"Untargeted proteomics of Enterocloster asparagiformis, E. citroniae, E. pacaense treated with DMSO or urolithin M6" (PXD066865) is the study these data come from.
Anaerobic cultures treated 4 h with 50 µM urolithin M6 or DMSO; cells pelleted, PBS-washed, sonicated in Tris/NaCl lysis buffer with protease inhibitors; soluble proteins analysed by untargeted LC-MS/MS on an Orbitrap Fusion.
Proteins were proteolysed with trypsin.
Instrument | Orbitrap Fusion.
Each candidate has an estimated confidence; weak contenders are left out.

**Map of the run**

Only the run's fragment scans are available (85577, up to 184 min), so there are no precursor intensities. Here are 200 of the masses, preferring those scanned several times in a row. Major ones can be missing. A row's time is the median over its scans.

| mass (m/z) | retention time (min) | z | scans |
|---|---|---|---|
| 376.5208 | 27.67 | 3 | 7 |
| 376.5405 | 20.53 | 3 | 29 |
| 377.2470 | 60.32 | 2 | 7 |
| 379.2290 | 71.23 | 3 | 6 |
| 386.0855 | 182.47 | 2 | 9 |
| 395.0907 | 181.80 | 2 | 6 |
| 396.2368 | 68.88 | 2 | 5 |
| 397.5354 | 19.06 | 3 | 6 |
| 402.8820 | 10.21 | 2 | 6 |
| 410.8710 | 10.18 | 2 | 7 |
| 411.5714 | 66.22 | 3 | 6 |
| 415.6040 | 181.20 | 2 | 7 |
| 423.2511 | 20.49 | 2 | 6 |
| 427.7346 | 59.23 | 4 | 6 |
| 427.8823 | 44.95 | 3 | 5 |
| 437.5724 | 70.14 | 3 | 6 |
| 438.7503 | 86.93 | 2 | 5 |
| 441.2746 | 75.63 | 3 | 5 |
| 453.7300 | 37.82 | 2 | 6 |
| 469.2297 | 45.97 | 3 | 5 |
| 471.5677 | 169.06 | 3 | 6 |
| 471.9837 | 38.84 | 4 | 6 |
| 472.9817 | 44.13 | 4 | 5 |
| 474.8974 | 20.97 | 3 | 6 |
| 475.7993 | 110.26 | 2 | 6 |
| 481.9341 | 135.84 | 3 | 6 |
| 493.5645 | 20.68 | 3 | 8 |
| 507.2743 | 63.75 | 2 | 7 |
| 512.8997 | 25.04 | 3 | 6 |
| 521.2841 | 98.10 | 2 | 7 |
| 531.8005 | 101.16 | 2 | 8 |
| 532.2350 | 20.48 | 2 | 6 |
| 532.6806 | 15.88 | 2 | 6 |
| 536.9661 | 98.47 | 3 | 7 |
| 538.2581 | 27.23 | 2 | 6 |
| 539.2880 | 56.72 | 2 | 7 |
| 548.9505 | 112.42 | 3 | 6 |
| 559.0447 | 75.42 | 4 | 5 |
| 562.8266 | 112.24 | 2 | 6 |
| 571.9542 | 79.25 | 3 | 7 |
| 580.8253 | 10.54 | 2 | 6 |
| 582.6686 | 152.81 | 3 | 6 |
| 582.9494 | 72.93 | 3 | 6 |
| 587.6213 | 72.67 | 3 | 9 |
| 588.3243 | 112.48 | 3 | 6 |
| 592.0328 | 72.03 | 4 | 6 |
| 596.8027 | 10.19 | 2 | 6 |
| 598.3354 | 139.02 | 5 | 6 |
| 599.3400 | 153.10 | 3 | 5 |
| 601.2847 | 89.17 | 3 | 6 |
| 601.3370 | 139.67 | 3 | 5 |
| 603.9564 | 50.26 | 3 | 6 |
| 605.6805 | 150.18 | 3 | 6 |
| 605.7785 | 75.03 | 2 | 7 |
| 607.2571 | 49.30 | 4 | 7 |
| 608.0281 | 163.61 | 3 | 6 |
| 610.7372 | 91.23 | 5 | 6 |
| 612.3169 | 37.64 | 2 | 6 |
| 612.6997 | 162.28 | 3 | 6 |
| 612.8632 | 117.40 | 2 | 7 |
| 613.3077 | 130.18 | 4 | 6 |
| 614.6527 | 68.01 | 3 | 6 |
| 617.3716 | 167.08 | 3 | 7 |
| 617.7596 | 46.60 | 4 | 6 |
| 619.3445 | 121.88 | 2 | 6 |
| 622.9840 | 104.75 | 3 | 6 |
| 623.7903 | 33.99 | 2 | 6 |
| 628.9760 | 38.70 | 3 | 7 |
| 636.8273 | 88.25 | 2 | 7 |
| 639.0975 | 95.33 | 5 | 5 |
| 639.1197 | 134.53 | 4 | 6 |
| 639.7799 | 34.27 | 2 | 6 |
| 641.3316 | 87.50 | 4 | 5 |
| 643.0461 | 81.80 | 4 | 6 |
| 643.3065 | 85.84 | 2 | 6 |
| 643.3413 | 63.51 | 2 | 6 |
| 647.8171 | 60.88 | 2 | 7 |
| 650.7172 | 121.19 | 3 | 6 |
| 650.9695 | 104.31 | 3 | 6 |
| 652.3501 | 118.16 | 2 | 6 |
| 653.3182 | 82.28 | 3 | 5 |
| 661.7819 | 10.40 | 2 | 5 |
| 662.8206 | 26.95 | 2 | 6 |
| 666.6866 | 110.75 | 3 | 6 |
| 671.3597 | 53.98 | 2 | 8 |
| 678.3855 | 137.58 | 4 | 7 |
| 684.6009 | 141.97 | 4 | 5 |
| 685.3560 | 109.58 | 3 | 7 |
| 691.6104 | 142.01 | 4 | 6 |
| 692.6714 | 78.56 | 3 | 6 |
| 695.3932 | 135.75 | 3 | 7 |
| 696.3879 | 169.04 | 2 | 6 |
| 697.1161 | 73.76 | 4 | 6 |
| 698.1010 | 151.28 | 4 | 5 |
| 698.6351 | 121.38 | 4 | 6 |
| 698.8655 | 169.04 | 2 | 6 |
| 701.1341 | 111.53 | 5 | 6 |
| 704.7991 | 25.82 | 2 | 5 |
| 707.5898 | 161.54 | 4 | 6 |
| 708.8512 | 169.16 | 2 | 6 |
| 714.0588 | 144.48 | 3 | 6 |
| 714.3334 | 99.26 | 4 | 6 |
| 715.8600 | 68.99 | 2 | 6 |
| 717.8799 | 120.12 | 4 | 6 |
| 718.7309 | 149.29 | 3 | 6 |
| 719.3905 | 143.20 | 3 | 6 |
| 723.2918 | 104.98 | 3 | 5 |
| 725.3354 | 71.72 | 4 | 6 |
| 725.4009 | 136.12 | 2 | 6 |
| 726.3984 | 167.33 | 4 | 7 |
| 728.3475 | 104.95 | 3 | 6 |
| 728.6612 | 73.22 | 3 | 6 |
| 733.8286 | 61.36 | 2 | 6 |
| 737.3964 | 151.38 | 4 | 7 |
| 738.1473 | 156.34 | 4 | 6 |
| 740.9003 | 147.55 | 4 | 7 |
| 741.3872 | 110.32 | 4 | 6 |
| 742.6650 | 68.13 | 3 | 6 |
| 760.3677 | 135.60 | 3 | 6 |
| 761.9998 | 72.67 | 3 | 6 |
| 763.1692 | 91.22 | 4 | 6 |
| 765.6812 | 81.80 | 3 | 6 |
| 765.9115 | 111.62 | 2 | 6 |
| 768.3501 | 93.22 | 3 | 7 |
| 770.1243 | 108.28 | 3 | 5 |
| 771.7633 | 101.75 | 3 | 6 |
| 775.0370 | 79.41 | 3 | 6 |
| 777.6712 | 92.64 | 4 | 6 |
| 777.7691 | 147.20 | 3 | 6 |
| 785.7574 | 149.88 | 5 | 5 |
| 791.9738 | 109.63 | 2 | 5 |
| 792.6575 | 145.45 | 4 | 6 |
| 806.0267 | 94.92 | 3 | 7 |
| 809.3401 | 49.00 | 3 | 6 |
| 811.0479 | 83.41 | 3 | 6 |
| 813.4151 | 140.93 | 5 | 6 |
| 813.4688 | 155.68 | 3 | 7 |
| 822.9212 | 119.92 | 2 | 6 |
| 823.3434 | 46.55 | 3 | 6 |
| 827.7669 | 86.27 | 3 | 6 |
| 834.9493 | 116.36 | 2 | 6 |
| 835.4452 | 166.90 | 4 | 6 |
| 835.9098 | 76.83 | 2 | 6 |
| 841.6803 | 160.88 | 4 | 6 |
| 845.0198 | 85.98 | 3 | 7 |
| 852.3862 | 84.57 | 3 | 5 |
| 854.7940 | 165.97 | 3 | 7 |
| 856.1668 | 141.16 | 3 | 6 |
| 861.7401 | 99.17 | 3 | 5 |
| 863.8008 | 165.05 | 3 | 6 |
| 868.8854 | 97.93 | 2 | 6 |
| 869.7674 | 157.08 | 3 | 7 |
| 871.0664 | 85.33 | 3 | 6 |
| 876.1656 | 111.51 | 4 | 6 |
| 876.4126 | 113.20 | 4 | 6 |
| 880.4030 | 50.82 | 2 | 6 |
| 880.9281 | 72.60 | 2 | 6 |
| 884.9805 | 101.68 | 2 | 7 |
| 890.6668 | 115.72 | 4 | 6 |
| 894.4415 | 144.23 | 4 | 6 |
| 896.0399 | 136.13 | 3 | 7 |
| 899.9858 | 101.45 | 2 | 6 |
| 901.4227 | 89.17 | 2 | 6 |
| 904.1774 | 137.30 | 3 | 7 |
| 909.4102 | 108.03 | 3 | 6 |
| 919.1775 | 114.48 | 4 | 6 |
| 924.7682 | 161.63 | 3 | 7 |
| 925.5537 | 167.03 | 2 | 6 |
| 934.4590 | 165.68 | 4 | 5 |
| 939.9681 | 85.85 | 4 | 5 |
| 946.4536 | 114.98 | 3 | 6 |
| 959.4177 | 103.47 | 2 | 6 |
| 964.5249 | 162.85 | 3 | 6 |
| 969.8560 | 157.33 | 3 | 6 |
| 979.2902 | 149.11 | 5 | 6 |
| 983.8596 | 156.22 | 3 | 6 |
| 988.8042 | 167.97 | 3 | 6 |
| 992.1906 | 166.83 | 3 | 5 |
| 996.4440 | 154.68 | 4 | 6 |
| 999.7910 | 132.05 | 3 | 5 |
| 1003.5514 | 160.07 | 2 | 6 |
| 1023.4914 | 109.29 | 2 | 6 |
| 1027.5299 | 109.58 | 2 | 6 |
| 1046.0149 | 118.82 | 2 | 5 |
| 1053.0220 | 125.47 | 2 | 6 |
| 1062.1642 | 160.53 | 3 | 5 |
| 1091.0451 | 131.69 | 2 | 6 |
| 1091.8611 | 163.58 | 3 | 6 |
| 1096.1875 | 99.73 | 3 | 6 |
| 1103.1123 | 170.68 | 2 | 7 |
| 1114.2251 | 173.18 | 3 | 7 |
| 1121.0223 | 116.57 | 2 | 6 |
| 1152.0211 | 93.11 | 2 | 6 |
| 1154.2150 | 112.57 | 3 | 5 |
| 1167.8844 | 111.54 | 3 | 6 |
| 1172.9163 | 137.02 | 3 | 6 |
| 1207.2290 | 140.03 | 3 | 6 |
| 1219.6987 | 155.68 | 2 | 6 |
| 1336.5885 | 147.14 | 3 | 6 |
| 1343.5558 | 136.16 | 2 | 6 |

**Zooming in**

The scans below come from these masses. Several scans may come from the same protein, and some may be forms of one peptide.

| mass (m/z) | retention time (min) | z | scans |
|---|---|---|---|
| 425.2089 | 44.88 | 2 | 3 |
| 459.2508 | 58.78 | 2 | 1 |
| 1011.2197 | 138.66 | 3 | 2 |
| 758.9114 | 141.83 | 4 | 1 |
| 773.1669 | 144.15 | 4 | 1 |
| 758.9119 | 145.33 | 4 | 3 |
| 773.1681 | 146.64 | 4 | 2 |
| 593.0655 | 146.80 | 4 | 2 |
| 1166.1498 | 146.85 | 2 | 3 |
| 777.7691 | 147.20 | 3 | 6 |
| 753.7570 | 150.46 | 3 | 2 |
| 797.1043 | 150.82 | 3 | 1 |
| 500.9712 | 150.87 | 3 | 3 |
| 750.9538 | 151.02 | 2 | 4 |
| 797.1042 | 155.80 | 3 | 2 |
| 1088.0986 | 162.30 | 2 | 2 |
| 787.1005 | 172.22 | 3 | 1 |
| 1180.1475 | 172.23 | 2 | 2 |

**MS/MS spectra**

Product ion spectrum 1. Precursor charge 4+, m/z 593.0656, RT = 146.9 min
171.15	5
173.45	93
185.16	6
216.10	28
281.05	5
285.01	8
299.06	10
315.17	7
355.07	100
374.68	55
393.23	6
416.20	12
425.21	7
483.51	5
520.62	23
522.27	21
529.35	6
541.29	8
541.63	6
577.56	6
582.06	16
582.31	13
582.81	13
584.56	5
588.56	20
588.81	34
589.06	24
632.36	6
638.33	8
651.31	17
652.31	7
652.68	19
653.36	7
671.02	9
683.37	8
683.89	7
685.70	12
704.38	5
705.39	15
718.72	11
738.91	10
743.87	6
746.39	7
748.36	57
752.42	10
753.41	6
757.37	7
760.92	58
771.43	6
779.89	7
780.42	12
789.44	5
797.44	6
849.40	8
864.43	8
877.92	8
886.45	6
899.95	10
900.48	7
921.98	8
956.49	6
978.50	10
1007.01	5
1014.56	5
Explained peaks: nothing assigned
Best candidate: unassigned

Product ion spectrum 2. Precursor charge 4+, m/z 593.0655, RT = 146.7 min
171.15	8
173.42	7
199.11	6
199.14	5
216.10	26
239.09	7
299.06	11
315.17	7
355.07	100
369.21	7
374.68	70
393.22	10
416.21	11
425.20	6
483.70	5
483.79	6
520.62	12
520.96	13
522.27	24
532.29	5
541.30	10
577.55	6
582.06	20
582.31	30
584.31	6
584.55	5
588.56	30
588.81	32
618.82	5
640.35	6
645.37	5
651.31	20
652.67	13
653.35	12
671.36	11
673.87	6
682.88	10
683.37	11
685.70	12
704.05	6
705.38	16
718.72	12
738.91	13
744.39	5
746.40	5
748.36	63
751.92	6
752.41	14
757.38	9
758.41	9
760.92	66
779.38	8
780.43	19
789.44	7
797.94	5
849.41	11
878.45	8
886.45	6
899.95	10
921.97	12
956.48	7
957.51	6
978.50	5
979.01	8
Explained peaks: nothing assigned
Best candidate: no reliable match

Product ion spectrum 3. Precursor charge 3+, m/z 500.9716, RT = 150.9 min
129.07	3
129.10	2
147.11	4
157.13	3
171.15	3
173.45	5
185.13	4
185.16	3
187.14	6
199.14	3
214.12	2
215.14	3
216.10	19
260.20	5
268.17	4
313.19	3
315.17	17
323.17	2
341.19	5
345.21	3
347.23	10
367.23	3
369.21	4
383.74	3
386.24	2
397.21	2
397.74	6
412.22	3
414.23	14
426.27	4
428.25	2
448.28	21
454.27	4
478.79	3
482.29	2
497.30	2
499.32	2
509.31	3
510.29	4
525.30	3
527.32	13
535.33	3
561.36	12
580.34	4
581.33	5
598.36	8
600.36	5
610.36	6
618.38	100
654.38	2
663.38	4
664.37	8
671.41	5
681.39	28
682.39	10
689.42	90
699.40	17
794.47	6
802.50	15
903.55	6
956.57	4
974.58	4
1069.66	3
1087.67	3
Explained peaks:
| m/z | ion |
|---|---|
| 129.07 | int(AG) |
| 129.10 | y1-H2O |
| 147.11 | y1 |
| 157.13 | int(LA-CO) |
| 171.15 | int(VV-CO) |
| 185.13 | int(LA) |
| 187.14 | int(TL-CO) |
| 199.14 | int(VV) |
| 214.12 | int(NV) |
| 215.14 | int(TL) |
| 216.10 | b2 |
| 260.20 | y2 |
| 313.19 | int(NVV) |
| 315.17 | b3 |
| 345.21 | y7^2 |
| 347.23 | y3 |
| 386.24 | a4 |
| 397.21 | b4-NH3 |
| 414.23 | b4 |
| 426.27 | int(NVVL) |
| 448.28 | y4 |
| 478.79 | y10-H2O^2 |
| 509.31 | b5-H2O |
| 510.29 | b5-NH3 |
| 527.32 | b5 |
| 535.33 | y11-H2O^2 |
| 561.36 | y5 |
| 580.34 | b6-H2O |
| 581.33 | b6-NH3 |
| 598.36 | b6 |
| 618.38 | y6 |
| 671.41 | y7-H2O |
| 681.39 | b7-H2O |
| 689.42 | y7 |
| 699.40 | b7 |
| 794.47 | b8-H2O |
| 802.50 | y8 |
| 903.55 | y9 |
| 956.57 | y10-H2O |
| 974.58 | y10 |
| 1069.66 | y11-H2O |
| 1087.67 | y11 |
Best candidate: TNVVLATLAGLTSLK [very high]

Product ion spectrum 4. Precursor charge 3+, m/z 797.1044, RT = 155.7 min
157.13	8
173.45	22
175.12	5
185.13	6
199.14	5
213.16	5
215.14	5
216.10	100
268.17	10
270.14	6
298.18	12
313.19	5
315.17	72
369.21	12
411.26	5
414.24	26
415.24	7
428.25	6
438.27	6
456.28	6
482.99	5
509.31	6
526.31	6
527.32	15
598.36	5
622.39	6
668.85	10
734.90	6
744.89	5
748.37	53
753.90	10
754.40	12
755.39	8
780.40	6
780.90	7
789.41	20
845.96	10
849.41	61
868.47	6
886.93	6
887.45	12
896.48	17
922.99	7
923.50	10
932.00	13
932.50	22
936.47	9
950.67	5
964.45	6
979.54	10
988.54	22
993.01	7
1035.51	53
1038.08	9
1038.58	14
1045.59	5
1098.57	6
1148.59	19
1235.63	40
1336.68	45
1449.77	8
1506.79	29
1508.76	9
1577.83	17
Compared with scan 3, the neutral mass is about 888.40 Da heavier. Recurring here: that scan's b2, b3, b4, b5 and b6. Moved by the same mass: that scan's y1 to 1035.51 (y8 here), y2 to 1148.59 (y9 here), y3 to 1235.63 (y10 here), y4 to 1336.68 (y11 here), y5 to 1449.77 (y12 here).
Explained peaks:
| m/z | ion |
|---|---|
| 157.13 | int(LA-CO) |
| 175.12 | y1 |
| 185.13 | int(LA) |
| 199.14 | int(VV) |
| 213.16 | int(VL) |
| 215.14 | int(TL) |
| 216.10 | b2 |
| 313.19 | int(NVV) |
| 315.17 | b3 |
| 414.24 | b4 |
| 509.31 | b5-H2O |
| 527.32 | b5 |
| 598.36 | b6 |
| 668.85 | y11^2 |
| 744.89 | y13-H2O^2 |
| 748.37 | y6 |
| 753.90 | y13^2 |
| 754.40 | y13^2 iso1 |
| 780.90 | y14-NH3^2 |
| 789.41 | y14^2 |
| 845.96 | y15^2 |
| 849.41 | y7 |
| 896.48 | y16^2 |
| 922.99 | y17-H2O^2 |
| 923.50 | y17-H2O^2 iso1 |
| 932.00 | y17^2 |
| 932.50 | y17^2 iso1 |
| 979.54 | y18-H2O^2 |
| 988.54 | y18^2 |
| 1035.51 | y8 |
| 1038.08 | y19^2 |
| 1038.58 | y19^2 iso1 |
| 1148.59 | y9 |
| 1235.63 | y10 |
| 1336.68 | y11 |
| 1449.77 | y12 |
| 1506.79 | y13 |
| 1577.83 | y14 |
Best candidate: TNVVLATLAGLTSLK(cm)TPEEFAR [moderate]

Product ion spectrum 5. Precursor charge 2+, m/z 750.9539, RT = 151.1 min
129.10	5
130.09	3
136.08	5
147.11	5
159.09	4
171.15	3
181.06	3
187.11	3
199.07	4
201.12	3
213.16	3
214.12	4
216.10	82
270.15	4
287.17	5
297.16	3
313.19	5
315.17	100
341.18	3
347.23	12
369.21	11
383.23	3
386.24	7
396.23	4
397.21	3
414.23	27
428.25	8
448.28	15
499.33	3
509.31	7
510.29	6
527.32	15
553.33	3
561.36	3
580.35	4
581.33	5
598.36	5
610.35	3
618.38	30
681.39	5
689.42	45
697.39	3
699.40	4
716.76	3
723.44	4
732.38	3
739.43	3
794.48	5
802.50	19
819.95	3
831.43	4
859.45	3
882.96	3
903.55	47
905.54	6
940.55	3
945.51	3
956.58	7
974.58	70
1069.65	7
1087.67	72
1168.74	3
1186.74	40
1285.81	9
The same neutral mass as scan 3, at another charge and at about the same time. Recurring here: scan 3's y4, y5, y6, y7, y8, y9, y10 and y11.
Explained peaks:
| m/z | ion |
|---|---|
| 129.10 | y1-H2O |
| 130.09 | y1-NH3 |
| 147.11 | y1 |
| 199.07 | b2-NH3 |
| 201.12 | int(SL) |
| 213.16 | int(VL) |
| 214.12 | int(NV) |
| 216.10 | b2 |
| 287.17 | a3 |
| 297.16 | b3-H2O |
| 313.19 | int(NVV) |
| 315.17 | b3 |
| 347.23 | y3 |
| 386.24 | a4 |
| 396.23 | b4-H2O |
| 397.21 | b4-NH3 |
| 414.23 | b4 |
| 448.28 | y4 |
| 499.33 | a5 |
| 509.31 | b5-H2O |
| 510.29 | b5-NH3 |
| 527.32 | b5 |
| 561.36 | y5 |
| 580.35 | b6-H2O |
| 581.33 | b6-NH3 |
| 598.36 | b6 |
| 618.38 | y6 |
| 681.39 | b7-H2O |
| 689.42 | y7 |
| 699.40 | b7 |
| 794.48 | b8-H2O |
| 802.50 | y8 |
| 903.55 | y9 |
| 956.58 | y10-H2O |
| 974.58 | y10 |
| 1069.65 | y11-H2O |
| 1087.67 | y11 |
| 1168.74 | y12-H2O |
| 1186.74 | y12 |
| 1285.81 | y13 |
Best candidate: TNVVLATLAGLTSLK [very high]

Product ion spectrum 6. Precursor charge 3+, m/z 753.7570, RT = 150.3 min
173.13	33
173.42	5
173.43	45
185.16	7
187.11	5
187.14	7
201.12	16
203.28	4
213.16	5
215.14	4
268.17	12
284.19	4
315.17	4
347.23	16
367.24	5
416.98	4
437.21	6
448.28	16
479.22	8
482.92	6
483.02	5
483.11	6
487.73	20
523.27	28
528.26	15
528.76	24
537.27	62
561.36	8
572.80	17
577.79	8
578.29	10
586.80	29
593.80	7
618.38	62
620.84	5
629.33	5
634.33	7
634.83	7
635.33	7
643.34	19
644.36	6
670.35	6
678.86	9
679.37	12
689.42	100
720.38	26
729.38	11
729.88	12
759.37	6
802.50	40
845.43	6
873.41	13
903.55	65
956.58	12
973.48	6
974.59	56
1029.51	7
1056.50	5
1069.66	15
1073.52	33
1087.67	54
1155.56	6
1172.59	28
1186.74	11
Compared with scan 5, this peptide measures about 758.36 Da heavier. Shared peaks include scan 5's y5, y6, y7, y8, y9, y10, y11 and y12. Moved by the same mass: that scan's b3 to 1073.52 (b10 here), b4 to 1172.59 (b11 here).
Explained peaks:
| m/z | ion |
|---|---|
| 173.13 | a2 |
| 185.16 | int(VL-CO) |
| 187.14 | int(TL-CO) |
| 201.12 | b2 |
| 213.16 | int(VL) |
| 215.14 | int(TL) |
| 315.17 | int(TNV) |
| 347.23 | y3 |
| 448.28 | y4 |
| 479.22 | b9-NH3^2 |
| 487.73 | b9^2 |
| 528.26 | b10-H2O^2 |
| 528.76 | b10-NH3^2 |
| 537.27 | b10^2 |
| 561.36 | y5 |
| 577.79 | b11-H2O^2 |
| 578.29 | b11-NH3^2 |
| 586.80 | b11^2 |
| 618.38 | y6 |
| 634.33 | b12-H2O^2 |
| 634.83 | b12-NH3^2 |
| 635.33 | b12-NH3^2 iso1 |
| 643.34 | b12^2 |
| 670.35 | b13-NH3^2 |
| 678.86 | b13^2 |
| 679.37 | b13^2 iso1 |
| 689.42 | y7 |
| 720.38 | b14-H2O^2 |
| 729.38 | b14^2 |
| 729.88 | b14^2 iso1 |
| 759.37 | b7 |
| 802.50 | y8 |
| 903.55 | y9 |
| 956.58 | y10-H2O |
| 974.59 | y10 |
| 1056.50 | b10-NH3 |
| 1069.66 | y11-H2O |
| 1073.52 | b10 |
| 1087.67 | y11 |
| 1155.56 | b11-NH3 |
| 1172.59 | b11 |
| 1186.74 | y12 |
Best candidate: SLGSNNK(cm)TNVVLATLAGLTSLK [moderate]

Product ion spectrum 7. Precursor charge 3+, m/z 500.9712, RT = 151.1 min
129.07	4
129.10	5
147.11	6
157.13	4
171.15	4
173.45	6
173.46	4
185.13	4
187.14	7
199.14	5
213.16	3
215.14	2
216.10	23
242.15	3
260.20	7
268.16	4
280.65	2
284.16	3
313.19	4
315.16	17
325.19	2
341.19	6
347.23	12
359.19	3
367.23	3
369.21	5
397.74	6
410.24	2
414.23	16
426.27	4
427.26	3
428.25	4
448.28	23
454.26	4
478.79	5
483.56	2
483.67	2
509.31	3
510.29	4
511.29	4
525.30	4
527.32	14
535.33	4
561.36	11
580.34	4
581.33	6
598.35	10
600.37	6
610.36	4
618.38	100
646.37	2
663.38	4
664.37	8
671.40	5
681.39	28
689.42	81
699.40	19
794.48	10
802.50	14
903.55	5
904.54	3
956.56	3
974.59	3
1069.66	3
The same precursor as scan 3 and at about the same time. Shared peaks include scan 3's y3, y4, y5, y6, y7, y8, y9 and y10.
Explained peaks:
| m/z | ion |
|---|---|
| 129.07 | int(AG) |
| 129.10 | y1-H2O |
| 147.11 | y1 |
| 157.13 | int(LA-CO) |
| 171.15 | int(VV-CO) |
| 185.13 | int(LA) |
| 187.14 | int(TL-CO) |
| 199.14 | int(VV) |
| 213.16 | int(VL) |
| 215.14 | int(TL) |
| 216.10 | b2 |
| 242.15 | int(LAG) |
| 260.20 | y2 |
| 313.19 | int(NVV) |
| 315.16 | b3 |
| 347.23 | y3 |
| 359.19 | int(GLTS) |
| 414.23 | b4 |
| 426.27 | int(NVVL) |
| 448.28 | y4 |
| 478.79 | y10-H2O^2 |
| 509.31 | b5-H2O |
| 510.29 | b5-NH3 |
| 527.32 | b5 |
| 535.33 | y11-H2O^2 |
| 561.36 | y5 |
| 580.34 | b6-H2O |
| 581.33 | b6-NH3 |
| 598.35 | b6 |
| 600.37 | y6-H2O |
| 618.38 | y6 |
| 671.40 | y7-H2O |
| 681.39 | b7-H2O |
| 689.42 | y7 |
| 699.40 | b7 |
| 794.48 | b8-H2O |
| 802.50 | y8 |
| 903.55 | y9 |
| 974.59 | y10 |
| 1069.66 | y11-H2O |
Best candidate: TNVVLATLAGLTSLK [very high]

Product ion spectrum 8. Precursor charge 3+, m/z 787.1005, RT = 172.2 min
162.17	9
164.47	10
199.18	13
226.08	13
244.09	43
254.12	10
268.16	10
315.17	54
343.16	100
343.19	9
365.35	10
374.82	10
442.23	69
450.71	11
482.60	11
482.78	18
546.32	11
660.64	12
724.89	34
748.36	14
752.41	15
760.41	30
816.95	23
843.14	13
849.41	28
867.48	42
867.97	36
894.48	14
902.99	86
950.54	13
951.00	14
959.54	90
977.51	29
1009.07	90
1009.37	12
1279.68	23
Explained peaks:
| m/z | ion |
|---|---|
| 226.08 | b2-H2O |
| 244.09 | b2 |
| 315.17 | a3 |
| 343.16 | b3 |
| 442.23 | b4 |
| 724.89 | y13^2 |
| 748.36 | y6 |
| 760.41 | y14^2 |
| 816.95 | y15^2 |
| 849.41 | y7 |
| 867.48 | y16^2 |
| 902.99 | y17^2 |
| 950.54 | b10-H2O |
| 959.54 | y18^2 |
| 977.51 | y8 |
| 1009.07 | y19^2 |
Best candidate: (fo)-TNVVLATLAGLTSLKTPEEFAR [high]

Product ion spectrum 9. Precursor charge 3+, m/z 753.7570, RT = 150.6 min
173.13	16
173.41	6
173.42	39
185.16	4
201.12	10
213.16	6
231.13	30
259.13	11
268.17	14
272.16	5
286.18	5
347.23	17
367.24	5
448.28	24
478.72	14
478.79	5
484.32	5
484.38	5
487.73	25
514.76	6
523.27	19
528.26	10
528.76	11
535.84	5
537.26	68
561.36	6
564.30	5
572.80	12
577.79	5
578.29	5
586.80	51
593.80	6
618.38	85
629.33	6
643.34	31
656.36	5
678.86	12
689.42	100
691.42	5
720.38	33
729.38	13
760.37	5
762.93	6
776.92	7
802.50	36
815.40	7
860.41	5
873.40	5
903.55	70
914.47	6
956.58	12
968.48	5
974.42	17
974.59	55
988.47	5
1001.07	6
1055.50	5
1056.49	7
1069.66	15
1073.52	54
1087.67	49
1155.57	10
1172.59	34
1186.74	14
Relative to scan 5, this peptide measures about 758.36 Da heavier. Shared peaks include scan 5's y5, y6, y7, y8, y9, y10, y11 and y12. Moved by the same mass: scan 5's b3 to 1073.52 (b10 here), b4 to 1172.59 (b11 here).
Explained peaks:
| m/z | ion |
|---|---|
| 173.13 | a2 |
| 185.16 | int(VL-CO) |
| 201.12 | b2 |
| 213.16 | int(VL) |
| 268.17 | int(LAT-H2O) |
| 272.16 | int(GLT) |
| 286.18 | int(LAT) |
| 347.23 | y3 |
| 448.28 | y4 |
| 478.72 | b9-H2O^2 |
| 478.79 | y10-H2O^2 |
| 487.73 | b9^2 |
| 528.26 | b10-H2O^2 |
| 528.76 | b10-H2O^2 iso1 |
| 537.26 | b10^2 |
| 561.36 | y5 |
| 577.79 | b11-H2O^2 |
| 578.29 | b11-NH3^2 |
| 586.80 | b11^2 |
| 618.38 | y6 |
| 643.34 | b12^2 |
| 678.86 | b13^2 |
| 689.42 | y7 |
| 720.38 | b14-H2O^2 |
| 729.38 | b14^2 |
| 776.92 | b15-H2O^2 |
| 802.50 | y8 |
| 860.41 | b8 |
| 903.55 | y9 |
| 956.58 | y10-H2O |
| 974.59 | y10 |
| 1055.50 | b10-H2O |
| 1056.49 | b10-NH3 |
| 1069.66 | y11-H2O |
| 1073.52 | b10 |
| 1087.67 | y11 |
| 1172.59 | b11 |
| 1186.74 | y12 |
Best candidate: SLGSNNK(cm)TNVVLATLAGLTSLK [low]

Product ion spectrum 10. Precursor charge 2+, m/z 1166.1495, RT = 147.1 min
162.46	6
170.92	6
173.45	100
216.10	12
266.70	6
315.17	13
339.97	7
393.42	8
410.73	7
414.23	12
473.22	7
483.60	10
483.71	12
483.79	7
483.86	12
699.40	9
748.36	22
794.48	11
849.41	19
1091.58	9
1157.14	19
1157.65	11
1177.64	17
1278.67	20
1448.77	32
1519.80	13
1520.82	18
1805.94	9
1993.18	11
Compared with scan 8, this peptide measures about 28.00 Da lighter. Recurring here: scan 8's y6 and y7. Moved by the same mass: scan 8's b2 to 216.10, b3 to 315.17, b4 to 414.23.
Explained peaks:
| m/z | ion |
|---|---|
| 216.10 | b2 |
| 315.17 | b3 |
| 414.23 | b4 |
| 699.40 | b7 |
| 748.36 | y6 |
| 794.48 | b8-H2O |
| 849.41 | y7 |
| 1157.14 | precursor-H2O^2 |
| 1157.65 | precursor-NH3^2 |
| 1177.64 | y10 |
| 1278.67 | y11 |
| 1448.77 | y13 |
| 1519.80 | y14 |
| 1520.82 | y14 iso1 |
Best candidate: TNVVLATLAGLTSLKTPEEFAR [high]

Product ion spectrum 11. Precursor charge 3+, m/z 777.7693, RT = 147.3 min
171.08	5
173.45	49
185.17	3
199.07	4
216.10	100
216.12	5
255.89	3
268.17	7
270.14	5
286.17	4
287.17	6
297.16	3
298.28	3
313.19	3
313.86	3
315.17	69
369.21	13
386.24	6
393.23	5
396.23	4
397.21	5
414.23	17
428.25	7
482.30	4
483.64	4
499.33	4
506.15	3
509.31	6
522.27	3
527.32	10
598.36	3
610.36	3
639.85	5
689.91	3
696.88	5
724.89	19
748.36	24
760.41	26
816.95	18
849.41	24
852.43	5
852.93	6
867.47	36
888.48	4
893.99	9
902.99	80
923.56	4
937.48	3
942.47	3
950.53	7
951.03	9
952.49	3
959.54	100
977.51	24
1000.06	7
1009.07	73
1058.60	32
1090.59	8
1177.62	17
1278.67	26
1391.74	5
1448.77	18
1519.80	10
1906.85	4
The same neutral mass as scan 10, at another charge and at about the same time. Shared peaks include scan 10's b3, b4, y6, y7, y10, y11, y13 and y14.
Explained peaks:
| m/z | ion |
|---|---|
| 199.07 | b2-NH3 |
| 216.10 | b2 |
| 268.17 | int(LAT-H2O) |
| 286.17 | int(LAT) |
| 287.17 | a3 |
| 297.16 | b3-H2O |
| 313.19 | int(NVV) |
| 315.17 | b3 |
| 386.24 | a4 |
| 393.23 | y3 |
| 396.23 | b4-H2O |
| 397.21 | b4-NH3 |
| 414.23 | b4 |
| 499.33 | a5 |
| 509.31 | b5-H2O |
| 522.27 | y4 |
| 527.32 | b5 |
| 598.36 | b6 |
| 724.89 | y13^2 |
| 748.36 | y6 |
| 760.41 | y14^2 |
| 816.95 | y15^2 |
| 849.41 | y7 |
| 867.47 | y16^2 |
| 893.99 | y17-H2O^2 |
| 902.99 | y17^2 |
| 950.53 | y18-H2O^2 |
| 951.03 | y18-NH3^2 |
| 959.54 | y18^2 |
| 977.51 | y8 |
| 1000.06 | y19-H2O^2 |
| 1009.07 | y19^2 |
| 1058.60 | y20^2 |
| 1090.59 | y9 |
| 1177.62 | y10 |
| 1278.67 | y11 |
| 1448.77 | y13 |
| 1519.80 | y14 |
Best candidate: TNVVLATLAGLTSLKTPEEFAR [very high]

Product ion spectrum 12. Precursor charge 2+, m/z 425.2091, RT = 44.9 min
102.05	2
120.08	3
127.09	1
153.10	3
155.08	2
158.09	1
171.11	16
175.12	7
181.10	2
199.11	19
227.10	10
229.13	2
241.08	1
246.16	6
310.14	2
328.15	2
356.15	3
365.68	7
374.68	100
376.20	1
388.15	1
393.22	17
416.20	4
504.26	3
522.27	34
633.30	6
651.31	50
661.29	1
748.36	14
Against scan 11, this peptide measures about 1481.88 Da lighter. Recurring here: scan 11's y3, y4 and y6.
Explained peaks:
| m/z | ion |
|---|---|
| 102.05 | imm(E) |
| 120.08 | imm(F) |
| 158.09 | y1-NH3 |
| 171.11 | a2 |
| 175.12 | y1 |
| 181.10 | b2-H2O |
| 199.11 | b2 |
| 227.10 | int(PE) |
| 229.13 | y2-NH3 |
| 246.16 | y2 |
| 310.14 | b3-H2O |
| 328.15 | b3 |
| 356.15 | int(PEE) |
| 365.68 | y6-H2O^2 |
| 374.68 | y6^2 |
| 376.20 | y3-NH3 |
| 393.22 | y3 |
| 416.20 | precursor-H2O^2 |
| 504.26 | y4-H2O |
| 522.27 | y4 |
| 633.30 | y5-H2O |
| 651.31 | y5 |
| 748.36 | y6 |
Best candidate: TPEEFAR [very high]

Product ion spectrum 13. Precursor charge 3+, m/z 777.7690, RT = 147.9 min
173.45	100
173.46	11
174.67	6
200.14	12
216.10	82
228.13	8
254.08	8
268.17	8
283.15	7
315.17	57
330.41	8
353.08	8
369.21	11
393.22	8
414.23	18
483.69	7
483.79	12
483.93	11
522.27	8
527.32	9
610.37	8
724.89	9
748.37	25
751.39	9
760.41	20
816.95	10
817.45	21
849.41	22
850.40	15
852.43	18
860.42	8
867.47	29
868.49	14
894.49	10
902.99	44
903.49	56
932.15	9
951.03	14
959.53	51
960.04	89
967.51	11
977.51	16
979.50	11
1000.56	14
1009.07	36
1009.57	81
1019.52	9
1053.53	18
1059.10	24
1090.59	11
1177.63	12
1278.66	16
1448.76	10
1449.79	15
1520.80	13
Same neutral mass as scan 10, at another charge. Shared peaks include that scan's b2, b3, b4, y6, y7, y10, y11 and y13.
Explained peaks:
| m/z | ion |
|---|---|
| 216.10 | b2 |
| 315.17 | b3 |
| 393.22 | y3 |
| 414.23 | b4 |
| 522.27 | y4 |
| 527.32 | b5 |
| 724.89 | y13^2 |
| 748.37 | y6 |
| 751.39 | y14-H2O^2 |
| 760.41 | y14^2 |
| 816.95 | y15^2 |
| 849.41 | y7 |
| 867.47 | y16^2 |
| 894.49 | y17-NH3^2 |
| 902.99 | y17^2 |
| 903.49 | y17^2 iso1 |
| 951.03 | y18-NH3^2 |
| 959.53 | y18^2 |
| 960.04 | y18^2 iso1 |
| 977.51 | y8 |
| 1000.56 | y19-NH3^2 |
| 1009.07 | y19^2 |
| 1009.57 | y19^2 iso1 |
| 1090.59 | y9 |
| 1177.63 | y10 |
| 1278.66 | y11 |
| 1448.76 | y13 |
Best candidate: TNVVLATLAGLTSLKTPEEFAR [very high]

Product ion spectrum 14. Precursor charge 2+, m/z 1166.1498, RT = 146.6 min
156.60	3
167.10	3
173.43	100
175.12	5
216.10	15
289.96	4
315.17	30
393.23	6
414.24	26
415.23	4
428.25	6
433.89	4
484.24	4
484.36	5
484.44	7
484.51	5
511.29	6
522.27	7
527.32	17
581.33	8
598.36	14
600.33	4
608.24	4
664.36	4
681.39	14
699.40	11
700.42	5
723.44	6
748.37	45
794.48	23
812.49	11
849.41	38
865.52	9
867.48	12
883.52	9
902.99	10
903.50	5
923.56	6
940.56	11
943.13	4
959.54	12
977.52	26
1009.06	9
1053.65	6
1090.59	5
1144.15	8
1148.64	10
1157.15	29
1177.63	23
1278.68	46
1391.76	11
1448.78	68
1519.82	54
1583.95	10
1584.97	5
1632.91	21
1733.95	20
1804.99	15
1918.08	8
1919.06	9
The same neutral mass as scan 13, in a different charge state. Shared peaks include that scan's y9, y10, y11, y13, y16^2, y17^2, y18^2 and y19^2.
Explained peaks:
| m/z | ion |
|---|---|
| 175.12 | y1 |
| 216.10 | b2 |
| 315.17 | b3 |
| 393.23 | y3 |
| 414.24 | b4 |
| 522.27 | y4 |
| 527.32 | b5 |
| 581.33 | b6-NH3 |
| 598.36 | b6 |
| 681.39 | b7-H2O |
| 699.40 | b7 |
| 748.37 | y6 |
| 794.48 | b8-H2O |
| 812.49 | b8 |
| 849.41 | y7 |
| 865.52 | b9-H2O |
| 867.48 | y16^2 |
| 883.52 | b9 |
| 902.99 | y17^2 |
| 940.56 | b10 |
| 959.54 | y18^2 |
| 977.52 | y8 |
| 1009.06 | y19^2 |
| 1053.65 | b11 |
| 1090.59 | y9 |
| 1157.15 | precursor-H2O^2 |
| 1177.63 | y10 |
| 1278.68 | y11 |
| 1391.76 | y12 |
| 1448.78 | y13 |
| 1519.82 | y14 |
| 1583.95 | b16 |
| 1632.91 | y15 |
| 1733.95 | y16 |
| 1804.99 | y17 |
| 1918.08 | y18 |
Best candidate: TNVVLATLAGLTSLKTPEEFAR [very high]

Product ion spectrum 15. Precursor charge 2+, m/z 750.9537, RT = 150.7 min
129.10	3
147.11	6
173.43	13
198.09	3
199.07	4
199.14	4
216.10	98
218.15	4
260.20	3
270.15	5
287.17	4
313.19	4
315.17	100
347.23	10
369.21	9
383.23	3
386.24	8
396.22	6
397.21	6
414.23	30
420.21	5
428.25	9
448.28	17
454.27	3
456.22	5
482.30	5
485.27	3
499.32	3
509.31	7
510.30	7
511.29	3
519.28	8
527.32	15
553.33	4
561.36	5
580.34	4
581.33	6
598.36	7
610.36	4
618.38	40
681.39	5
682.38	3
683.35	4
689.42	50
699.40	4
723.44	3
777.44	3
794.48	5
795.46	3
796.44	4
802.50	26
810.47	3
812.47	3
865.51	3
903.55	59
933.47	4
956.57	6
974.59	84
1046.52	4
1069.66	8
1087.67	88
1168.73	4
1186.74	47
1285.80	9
Same neutral mass as scan 3, in a different charge state and at about the same time. Recurring here: scan 3's y4, y5, y6, y7, y8, y9, y10 and y11.
Explained peaks:
| m/z | ion |
|---|---|
| 129.10 | y1-H2O |
| 147.11 | y1 |
| 198.09 | b2-H2O |
| 199.07 | b2-NH3 |
| 199.14 | int(VV) |
| 216.10 | b2 |
| 260.20 | y2 |
| 287.17 | a3 |
| 313.19 | int(NVV) |
| 315.17 | b3 |
| 347.23 | y3 |
| 386.24 | a4 |
| 396.22 | b4-H2O |
| 397.21 | b4-NH3 |
| 414.23 | b4 |
| 448.28 | y4 |
| 509.31 | b5-H2O |
| 527.32 | b5 |
| 561.36 | y5 |
| 580.34 | b6-H2O |
| 581.33 | b6-NH3 |
| 598.36 | b6 |
| 618.38 | y6 |
| 681.39 | b7-H2O |
| 689.42 | y7 |
| 699.40 | b7 |
| 794.48 | b8-H2O |
| 795.46 | b8-NH3 |
| 802.50 | y8 |
| 865.51 | b9-H2O |
| 903.55 | y9 |
| 956.57 | y10-H2O |
| 974.59 | y10 |
| 1069.66 | y11-H2O |
| 1087.67 | y11 |
| 1168.73 | y12-H2O |
| 1186.74 | y12 |
| 1285.80 | y13 |
Best candidate: TNVVLATLAGLTSLK [very high]

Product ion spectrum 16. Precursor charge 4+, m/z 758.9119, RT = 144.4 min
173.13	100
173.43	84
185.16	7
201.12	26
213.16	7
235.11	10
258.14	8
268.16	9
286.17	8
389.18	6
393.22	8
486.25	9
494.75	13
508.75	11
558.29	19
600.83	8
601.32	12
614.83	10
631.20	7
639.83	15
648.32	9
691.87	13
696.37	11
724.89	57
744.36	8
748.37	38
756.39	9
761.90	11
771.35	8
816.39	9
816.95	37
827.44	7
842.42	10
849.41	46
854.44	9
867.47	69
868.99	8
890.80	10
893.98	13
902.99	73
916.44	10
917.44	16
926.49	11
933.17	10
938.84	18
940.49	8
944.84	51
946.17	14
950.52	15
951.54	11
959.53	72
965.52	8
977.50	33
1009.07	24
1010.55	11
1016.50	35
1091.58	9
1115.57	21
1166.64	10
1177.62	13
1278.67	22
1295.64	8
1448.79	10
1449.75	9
Compared with scan 11, this peptide measures about 701.33 Da heavier. Shared peaks include that scan's y11, y13, y13^2, y15^2, y16^2, y17^2, y18^2 and y19^2. Shifted by that mass: that scan's b3 to 1016.50 (b10 here), b4 to 1115.57 (b11 here).
Explained peaks:
| m/z | ion |
|---|---|
| 173.13 | a2 |
| 185.16 | int(VL-CO) |
| 201.12 | b2 |
| 213.16 | int(VL) |
| 258.14 | b3 |
| 268.16 | int(LAT-H2O) |
| 286.17 | int(LAT) |
| 393.22 | y3 |
| 508.75 | b10^2 |
| 558.29 | b11^2 |
| 614.83 | b12^2 |
| 639.83 | y11^2 |
| 691.87 | b14-H2O^2 |
| 696.37 | y12^2 |
| 724.89 | y13^2 |
| 748.37 | y6 |
| 816.95 | y15^2 |
| 849.41 | y7 |
| 867.47 | y16^2 |
| 868.99 | b18-H2O^2 |
| 893.98 | y17-H2O^2 |
| 902.99 | y17^2 |
| 944.84 | y27^3 |
| 950.52 | y18-H2O^2 |
| 959.53 | y18^2 |
| 977.50 | y8 |
| 1009.07 | y19^2 |
| 1016.50 | b10 |
| 1115.57 | b11 |
| 1166.64 | y22^2 |
| 1177.62 | y10 |
| 1278.67 | y11 |
| 1448.79 | y13 |
Best candidate: SLGSNNKTN(deam)VVLATLAGLTSLKTPEEFAR [low]; or SLGSN(deam)NKTNVVLATLAGLTSLKTPEEFAR [very low]; or SLGSNN(deam)KTNVVLATLAGLTSLKTPEEFAR [very low]

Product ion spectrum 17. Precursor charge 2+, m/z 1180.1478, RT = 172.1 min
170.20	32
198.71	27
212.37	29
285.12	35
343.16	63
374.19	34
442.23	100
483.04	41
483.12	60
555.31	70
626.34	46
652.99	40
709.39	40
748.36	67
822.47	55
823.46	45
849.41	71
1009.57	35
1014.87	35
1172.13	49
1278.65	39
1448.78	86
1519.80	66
Explained peaks:
| m/z | ion |
|---|---|
| 343.16 | b3 |
| 442.23 | b4 |
| 555.31 | b5 |
| 626.34 | b6 |
| 709.39 | b7-H2O |
| 748.36 | y6 |
| 822.47 | b8-H2O |
| 823.46 | b8-NH3 |
| 849.41 | y7 |
| 1278.65 | y11 |
| 1448.78 | y13 |
| 1519.80 | y14 |
Best candidate: (fo)-TNVVLATLAGLTSLKTPEEFAR [low]

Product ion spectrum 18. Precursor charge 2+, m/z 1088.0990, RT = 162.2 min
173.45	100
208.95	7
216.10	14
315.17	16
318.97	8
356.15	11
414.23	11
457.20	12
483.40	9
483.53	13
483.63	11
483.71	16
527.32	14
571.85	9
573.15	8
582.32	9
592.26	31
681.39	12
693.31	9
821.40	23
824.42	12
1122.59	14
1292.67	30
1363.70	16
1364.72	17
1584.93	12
Relative to scan 10, the neutral mass is about 156.10 Da lighter. The peaks in common include scan 10's b2, b3 and b4. Shifted by that mass: that scan's y6 to 592.26 (y5 here), y7 to 693.31 (y6 here), y13 to 1292.67 (y12 here), y14 to 1363.70 (y13 here).
Explained peaks:
| m/z | ion |
|---|---|
| 216.10 | b2 |
| 315.17 | b3 |
| 356.15 | int(PEE) |
| 414.23 | b4 |
| 457.20 | int(TPEE) |
| 527.32 | b5 |
| 592.26 | y5 |
| 681.39 | b7-H2O |
| 693.31 | y6 |
| 821.40 | y7 |
| 1292.67 | y12 |
| 1363.70 | y13 |
Best candidate: TNVVLATLAGLTSLKTPEEFA [very high]

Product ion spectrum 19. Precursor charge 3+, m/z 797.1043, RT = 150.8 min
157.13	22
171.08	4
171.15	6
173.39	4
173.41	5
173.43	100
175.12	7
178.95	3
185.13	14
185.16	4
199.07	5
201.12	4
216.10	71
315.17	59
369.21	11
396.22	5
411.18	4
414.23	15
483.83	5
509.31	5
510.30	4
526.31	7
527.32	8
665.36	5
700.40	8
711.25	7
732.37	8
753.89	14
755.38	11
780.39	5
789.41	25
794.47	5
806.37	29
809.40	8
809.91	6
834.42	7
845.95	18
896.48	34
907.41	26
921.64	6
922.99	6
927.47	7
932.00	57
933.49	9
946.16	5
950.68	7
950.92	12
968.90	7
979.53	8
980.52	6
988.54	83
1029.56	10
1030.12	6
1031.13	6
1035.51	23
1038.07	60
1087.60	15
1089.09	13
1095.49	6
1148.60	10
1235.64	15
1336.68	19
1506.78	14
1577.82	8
Explained peaks: nothing assigned
Best candidate: unidentified

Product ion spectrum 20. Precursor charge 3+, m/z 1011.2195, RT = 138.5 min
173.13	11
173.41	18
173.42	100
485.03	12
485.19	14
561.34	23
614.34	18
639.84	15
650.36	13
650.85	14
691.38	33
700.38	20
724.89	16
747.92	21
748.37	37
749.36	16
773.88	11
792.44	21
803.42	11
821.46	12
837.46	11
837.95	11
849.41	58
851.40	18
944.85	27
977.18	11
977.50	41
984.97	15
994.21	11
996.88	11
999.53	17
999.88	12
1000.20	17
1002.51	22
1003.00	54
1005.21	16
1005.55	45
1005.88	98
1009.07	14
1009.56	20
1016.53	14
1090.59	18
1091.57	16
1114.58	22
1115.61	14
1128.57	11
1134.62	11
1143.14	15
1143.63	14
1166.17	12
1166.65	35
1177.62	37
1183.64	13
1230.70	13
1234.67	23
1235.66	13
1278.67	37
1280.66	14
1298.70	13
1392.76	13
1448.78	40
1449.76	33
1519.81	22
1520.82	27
Against scan 11, this peptide measures about 700.35 Da heavier. Shared peaks include scan 11's y8, y9, y10, y11, y13, y13^2, y14 and y19^2. Moved by the same mass: scan 11's b4 to 1114.58 (b11 here), b6 to 1298.70 (b13 here).
Explained peaks:
| m/z | ion |
|---|---|
| 173.13 | a2 |
| 614.34 | b12^2 |
| 639.84 | y11^2 |
| 691.38 | b14-H2O^2 |
| 700.38 | b14^2 |
| 724.89 | y13^2 |
| 747.92 | b15-H2O^2 |
| 748.37 | y6 |
| 792.44 | b16^2 |
| 849.41 | y7 |
| 977.50 | y8 |
| 1005.21 | precursor-H2O^3 |
| 1005.55 | precursor-NH3^3 |
| 1005.88 | precursor-NH3^3 iso1 |
| 1009.07 | y19^2 |
| 1090.59 | y9 |
| 1114.58 | b11 |
| 1115.61 | y21^2 |
| 1166.17 | y22^2 |
| 1177.62 | y10 |
| 1278.67 | y11 |
| 1298.70 | b13 |
| 1448.78 | y13 |
| 1519.81 | y14 |
| 1520.82 | y14 iso1 |
Best candidate: SLGSNNKTNVVLATLAGLTSLKTPEEFAR [very high]

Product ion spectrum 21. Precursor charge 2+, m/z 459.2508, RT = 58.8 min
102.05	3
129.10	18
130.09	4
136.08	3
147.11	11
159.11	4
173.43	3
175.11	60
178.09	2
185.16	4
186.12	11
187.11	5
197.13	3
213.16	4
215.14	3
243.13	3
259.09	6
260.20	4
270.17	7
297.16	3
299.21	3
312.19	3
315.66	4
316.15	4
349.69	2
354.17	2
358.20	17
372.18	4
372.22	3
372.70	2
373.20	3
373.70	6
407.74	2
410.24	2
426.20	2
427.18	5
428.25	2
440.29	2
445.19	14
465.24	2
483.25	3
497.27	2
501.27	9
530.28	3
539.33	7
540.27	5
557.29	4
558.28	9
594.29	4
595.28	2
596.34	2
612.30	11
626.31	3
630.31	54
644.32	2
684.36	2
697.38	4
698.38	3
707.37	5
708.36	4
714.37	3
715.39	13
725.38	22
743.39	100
Explained peaks:
| m/z | ion |
|---|---|
| 102.05 | imm(E) |
| 159.11 | int(SV-CO) |
| 175.11 | y2 |
| 185.16 | int(IV-CO) |
| 186.12 | b2 |
| 187.11 | int(SV) |
| 213.16 | int(IV) |
| 215.14 | int(EI-CO) |
| 243.13 | int(EI) |
| 259.09 | int(EE) |
| 315.66 | b6^2 |
| 372.22 | b4 |
| 445.19 | int(SVEE) |
| 483.25 | b5-H2O |
| 501.27 | b5 |
| 612.30 | b6-H2O |
| 630.31 | b6 |
| 714.37 | y7-H2O |
| 715.39 | a7 |
| 725.38 | b7-H2O |
| 743.39 | b7 |
Best candidate: GKSVEEIVG [very high]

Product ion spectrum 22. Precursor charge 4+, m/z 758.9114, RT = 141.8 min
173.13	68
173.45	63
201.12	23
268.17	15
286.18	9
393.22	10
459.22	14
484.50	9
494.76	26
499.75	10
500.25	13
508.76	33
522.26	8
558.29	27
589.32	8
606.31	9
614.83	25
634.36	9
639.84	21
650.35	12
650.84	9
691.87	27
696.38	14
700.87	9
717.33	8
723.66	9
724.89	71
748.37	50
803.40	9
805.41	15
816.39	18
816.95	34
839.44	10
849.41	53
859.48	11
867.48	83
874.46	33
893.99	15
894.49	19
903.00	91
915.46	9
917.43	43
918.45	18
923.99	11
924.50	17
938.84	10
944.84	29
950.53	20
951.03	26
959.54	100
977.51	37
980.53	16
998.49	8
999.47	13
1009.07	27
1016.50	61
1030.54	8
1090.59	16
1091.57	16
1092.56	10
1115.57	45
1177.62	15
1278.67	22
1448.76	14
Against scan 20, this peptide measures about 0.98 Da heavier. The peaks in common include that scan's y8, y9, y10, y11, y11^2, y13, y13^2 and y19^2. Moved by the same mass, divided by the ion's charge: scan 20's b11 to 1115.57, b12^2 to 614.83, b14^2 to 700.87.
Explained peaks:
| m/z | ion |
|---|---|
| 173.13 | a2 |
| 201.12 | b2 |
| 268.17 | int(LAT-H2O) |
| 286.18 | int(LAT) |
| 393.22 | y3 |
| 459.22 | b9^2 |
| 499.75 | b10-H2O^2 |
| 500.25 | b10-H2O^2 iso1 |
| 508.76 | b10^2 |
| 522.26 | y4 |
| 558.29 | b11^2 |
| 589.32 | y10^2 |
| 606.31 | b12-NH3^2 |
| 614.83 | b12^2 |
| 639.84 | y11^2 |
| 650.35 | b13^2 |
| 691.87 | b14-H2O^2 |
| 696.38 | y12^2 |
| 700.87 | b14^2 |
| 724.89 | y13^2 |
| 748.37 | y6 |
| 816.95 | y15^2 |
| 849.41 | y7 |
| 867.48 | y16^2 |
| 893.99 | y17-H2O^2 |
| 894.49 | y17-NH3^2 |
| 903.00 | y17^2 |
| 917.43 | b9 |
| 944.84 | y27^3 |
| 950.53 | y18-H2O^2 |
| 951.03 | y18-NH3^2 |
| 959.54 | y18^2 |
| 977.51 | y8 |
| 998.49 | b10-H2O |
| 999.47 | b10-NH3 |
| 1009.07 | y19^2 |
| 1016.50 | b10 |
| 1090.59 | y9 |
| 1115.57 | b11 |
| 1177.62 | y10 |
| 1278.67 | y11 |
| 1448.76 | y13 |
Best candidate: SLGSN(deam)NKTNVVLATLAGLTSLKTPEEFAR [moderate]; or SLGSNN(deam)KTNVVLATLAGLTSLKTPEEFAR [very low]; or SLGSNNKTN(deam)VVLATLAGLTSLKTPEEFAR [very low]

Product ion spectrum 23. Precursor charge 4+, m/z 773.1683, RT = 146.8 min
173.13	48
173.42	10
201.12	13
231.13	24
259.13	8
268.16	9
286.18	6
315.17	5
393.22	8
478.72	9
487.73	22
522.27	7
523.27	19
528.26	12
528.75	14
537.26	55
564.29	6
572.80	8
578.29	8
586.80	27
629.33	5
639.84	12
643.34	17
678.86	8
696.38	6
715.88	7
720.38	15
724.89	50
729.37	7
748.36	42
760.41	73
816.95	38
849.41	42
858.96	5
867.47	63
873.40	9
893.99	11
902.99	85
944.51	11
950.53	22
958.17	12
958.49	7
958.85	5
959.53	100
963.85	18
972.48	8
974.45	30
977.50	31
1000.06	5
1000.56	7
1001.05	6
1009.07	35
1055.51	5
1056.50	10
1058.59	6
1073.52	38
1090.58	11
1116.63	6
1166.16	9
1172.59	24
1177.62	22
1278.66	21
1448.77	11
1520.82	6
Relative to scan 20, the neutral mass is about 58.01 Da heavier. The peaks in common include that scan's y9, y10, y11, y11^2, y13, y13^2, y19^2 and y22^2. Shifted by that mass, divided by the ion's charge: scan 20's b11 to 1172.59, b12^2 to 643.34, b14^2 to 729.37.
Explained peaks:
| m/z | ion |
|---|---|
| 173.13 | a2 |
| 201.12 | b2 |
| 268.16 | int(LAT-H2O) |
| 286.18 | int(LAT) |
| 315.17 | int(TNV) |
| 393.22 | y3 |
| 478.72 | b9-H2O^2 |
| 487.73 | b9^2 |
| 522.27 | y4 |
| 528.26 | b10-H2O^2 |
| 528.75 | b10-NH3^2 |
| 537.26 | b10^2 |
| 578.29 | b11-NH3^2 |
| 586.80 | b11^2 |
| 639.84 | y11^2 |
| 643.34 | b12^2 |
| 678.86 | b13^2 |
| 696.38 | y12^2 |
| 715.88 | y13-H2O^2 |
| 720.38 | b14-H2O^2 |
| 724.89 | y13^2 |
| 729.37 | b14^2 |
| 748.36 | y6 |
| 760.41 | y14^2 |
| 816.95 | y15^2 |
| 849.41 | y7 |
| 858.96 | y16-NH3^2 |
| 867.47 | y16^2 |
| 893.99 | y17-H2O^2 |
| 902.99 | y17^2 |
| 950.53 | y18-H2O^2 |
| 959.53 | y18^2 |
| 963.85 | y27^3 |
| 974.45 | b9 |
| 977.50 | y8 |
| 1000.06 | y19-H2O^2 |
| 1000.56 | y19-NH3^2 |
| 1009.07 | y19^2 |
| 1055.51 | b10-H2O |
| 1056.50 | b10-NH3 |
| 1058.59 | y20^2 |
| 1073.52 | b10 |
| 1090.58 | y9 |
| 1166.16 | y22^2 |
| 1172.59 | b11 |
| 1177.62 | y10 |
| 1278.66 | y11 |
| 1448.77 | y13 |
Best candidate: SLGSNNK(cm)TNVVLATLAGLTSLKTPEEFAR [moderate]

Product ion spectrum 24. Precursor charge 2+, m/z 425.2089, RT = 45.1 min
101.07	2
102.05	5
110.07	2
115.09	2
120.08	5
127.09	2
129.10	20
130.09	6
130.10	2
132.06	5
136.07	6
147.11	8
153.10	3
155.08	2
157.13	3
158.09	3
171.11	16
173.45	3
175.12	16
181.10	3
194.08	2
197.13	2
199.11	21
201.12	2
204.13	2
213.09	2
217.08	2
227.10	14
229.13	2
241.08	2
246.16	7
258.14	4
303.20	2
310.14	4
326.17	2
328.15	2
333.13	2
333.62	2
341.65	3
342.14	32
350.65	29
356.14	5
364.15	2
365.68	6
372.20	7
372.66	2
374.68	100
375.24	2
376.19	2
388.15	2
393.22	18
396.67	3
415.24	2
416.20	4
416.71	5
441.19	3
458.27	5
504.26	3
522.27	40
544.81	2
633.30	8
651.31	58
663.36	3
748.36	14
Same precursor as scan 12 and at about the same time. Recurring here: that scan's b3, y1, y2, y3, y4, y5, y6 and y6^2.
Explained peaks:
| m/z | ion |
|---|---|
| 102.05 | imm(E) |
| 120.08 | imm(F) |
| 158.09 | y1-NH3 |
| 171.11 | a2 |
| 175.12 | y1 |
| 181.10 | b2-H2O |
| 199.11 | b2 |
| 227.10 | int(PE) |
| 229.13 | y2-NH3 |
| 246.16 | y2 |
| 310.14 | b3-H2O |
| 328.15 | b3 |
| 356.14 | int(PEE) |
| 365.68 | y6-H2O^2 |
| 374.68 | y6^2 |
| 376.19 | y3-NH3 |
| 393.22 | y3 |
| 416.20 | precursor-H2O^2 |
| 504.26 | y4-H2O |
| 522.27 | y4 |
| 633.30 | y5-H2O |
| 651.31 | y5 |
| 748.36 | y6 |
Best candidate: TPEEFAR [very high]

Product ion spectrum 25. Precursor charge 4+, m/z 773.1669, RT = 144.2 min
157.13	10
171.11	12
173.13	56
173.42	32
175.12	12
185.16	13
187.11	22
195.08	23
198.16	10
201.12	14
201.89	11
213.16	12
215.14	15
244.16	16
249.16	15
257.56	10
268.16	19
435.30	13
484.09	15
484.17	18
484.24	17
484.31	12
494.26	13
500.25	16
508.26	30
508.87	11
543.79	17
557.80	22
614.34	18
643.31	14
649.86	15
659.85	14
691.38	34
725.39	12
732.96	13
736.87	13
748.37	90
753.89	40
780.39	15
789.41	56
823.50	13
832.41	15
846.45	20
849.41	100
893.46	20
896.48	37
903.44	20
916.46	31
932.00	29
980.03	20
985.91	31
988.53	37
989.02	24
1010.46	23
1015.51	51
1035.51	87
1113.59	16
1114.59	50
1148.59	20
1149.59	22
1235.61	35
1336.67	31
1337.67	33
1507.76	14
Relative to scan 20, the neutral mass is about 58.00 Da heavier. Shared peaks include scan 20's b11, b12^2, y6 and y7. Moved by the same mass, divided by the ion's charge: that scan's y8 to 1035.51, y9 to 1148.59, y10 to 1235.61, y11 to 1336.67, y13^2 to 753.89.
Explained peaks:
| m/z | ion |
|---|---|
| 171.11 | int(LG) |
| 173.13 | a2 |
| 175.12 | y1 |
| 185.16 | int(VL-CO) |
| 201.12 | b2 |
| 213.16 | int(VL) |
| 215.14 | int(TL) |
| 508.26 | b10^2 |
| 557.80 | b11^2 |
| 614.34 | b12^2 |
| 649.86 | b13^2 |
| 691.38 | b14-H2O^2 |
| 725.39 | y12^2 |
| 748.37 | y6 |
| 753.89 | y13^2 |
| 780.39 | y14-H2O^2 |
| 789.41 | y14^2 |
| 849.41 | y7 |
| 896.48 | y16^2 |
| 932.00 | y17^2 |
| 980.03 | y18-NH3^2 |
| 988.53 | y18^2 |
| 1015.51 | b10 |
| 1035.51 | y8 |
| 1114.59 | b11 |
| 1148.59 | y9 |
| 1149.59 | y9 iso1 |
| 1235.61 | y10 |
| 1336.67 | y11 |
| 1337.67 | y11 iso1 |
Best candidate: SLGSNNKTNVVLATLAGLTSLK(cm)TPEEFAR [moderate]

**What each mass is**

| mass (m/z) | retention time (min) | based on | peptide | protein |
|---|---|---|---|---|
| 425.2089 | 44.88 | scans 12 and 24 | TPEEFAR | rpsE |
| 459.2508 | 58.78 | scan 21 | GKSVEEIVG | rpsE |
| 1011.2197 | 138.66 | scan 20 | SLGSNNKTNVVLATLAGLTSLKTPEEFAR | rpsE |
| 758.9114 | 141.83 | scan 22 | SLGSN(deam)NKTNVVLATLAGLTSLKTPEEFAR (site uncertain) | rpsE |
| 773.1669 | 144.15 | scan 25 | SLGSNNKTNVVLATLAGLTSLK(cm)TPEEFAR (uncertain) | rpsE, if the peptide is right |
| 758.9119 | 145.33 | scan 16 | SLGSNNKTN(deam)VVLATLAGLTSLKTPEEFAR (site uncertain) | rpsE |
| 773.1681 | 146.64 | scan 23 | SLGSNNK(cm)TNVVLATLAGLTSLKTPEEFAR (uncertain) | rpsE, if the peptide is right |
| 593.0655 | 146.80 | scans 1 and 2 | unlabelled | - |
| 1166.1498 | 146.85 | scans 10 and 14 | TNVVLATLAGLTSLKTPEEFAR | rpsE |
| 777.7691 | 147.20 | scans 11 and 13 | TNVVLATLAGLTSLKTPEEFAR | rpsE |
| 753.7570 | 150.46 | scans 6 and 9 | SLGSNNK(cm)TNVVLATLAGLTSLK (uncertain) | rpsE, if the peptide is right |
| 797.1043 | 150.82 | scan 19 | unlabelled | - |
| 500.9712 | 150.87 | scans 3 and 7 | TNVVLATLAGLTSLK | rpsE |
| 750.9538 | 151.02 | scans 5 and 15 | TNVVLATLAGLTSLK | rpsE |
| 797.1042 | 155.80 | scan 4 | TNVVLATLAGLTSLK(cm)TPEEFAR (uncertain) | rpsE, if the peptide is right |
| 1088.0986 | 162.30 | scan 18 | TNVVLATLAGLTSLKTPEEFA | rpsE |
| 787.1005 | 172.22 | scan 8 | (fo)-TNVVLATLAGLTSLKTPEEFAR | rpsE |
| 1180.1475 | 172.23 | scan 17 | (fo)-TNVVLATLAGLTSLKTPEEFAR (only a guess) | rpsE, if the peptide is right |

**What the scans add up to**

- Scans 3, 5, 7, 8, 10, 11, 12, 13, 14, 15, 16, 18, 20, 21, 22 and 24: 6 peptides of Small ribosomal subunit protein uS5 (rpsE, A0ABV1D8R3, Enterocloster hominis). These scans cover residues 130-158 and 161-169 of its 169 residues. Scans 4, 6, 9, 17, 23 and 25 may belong here too.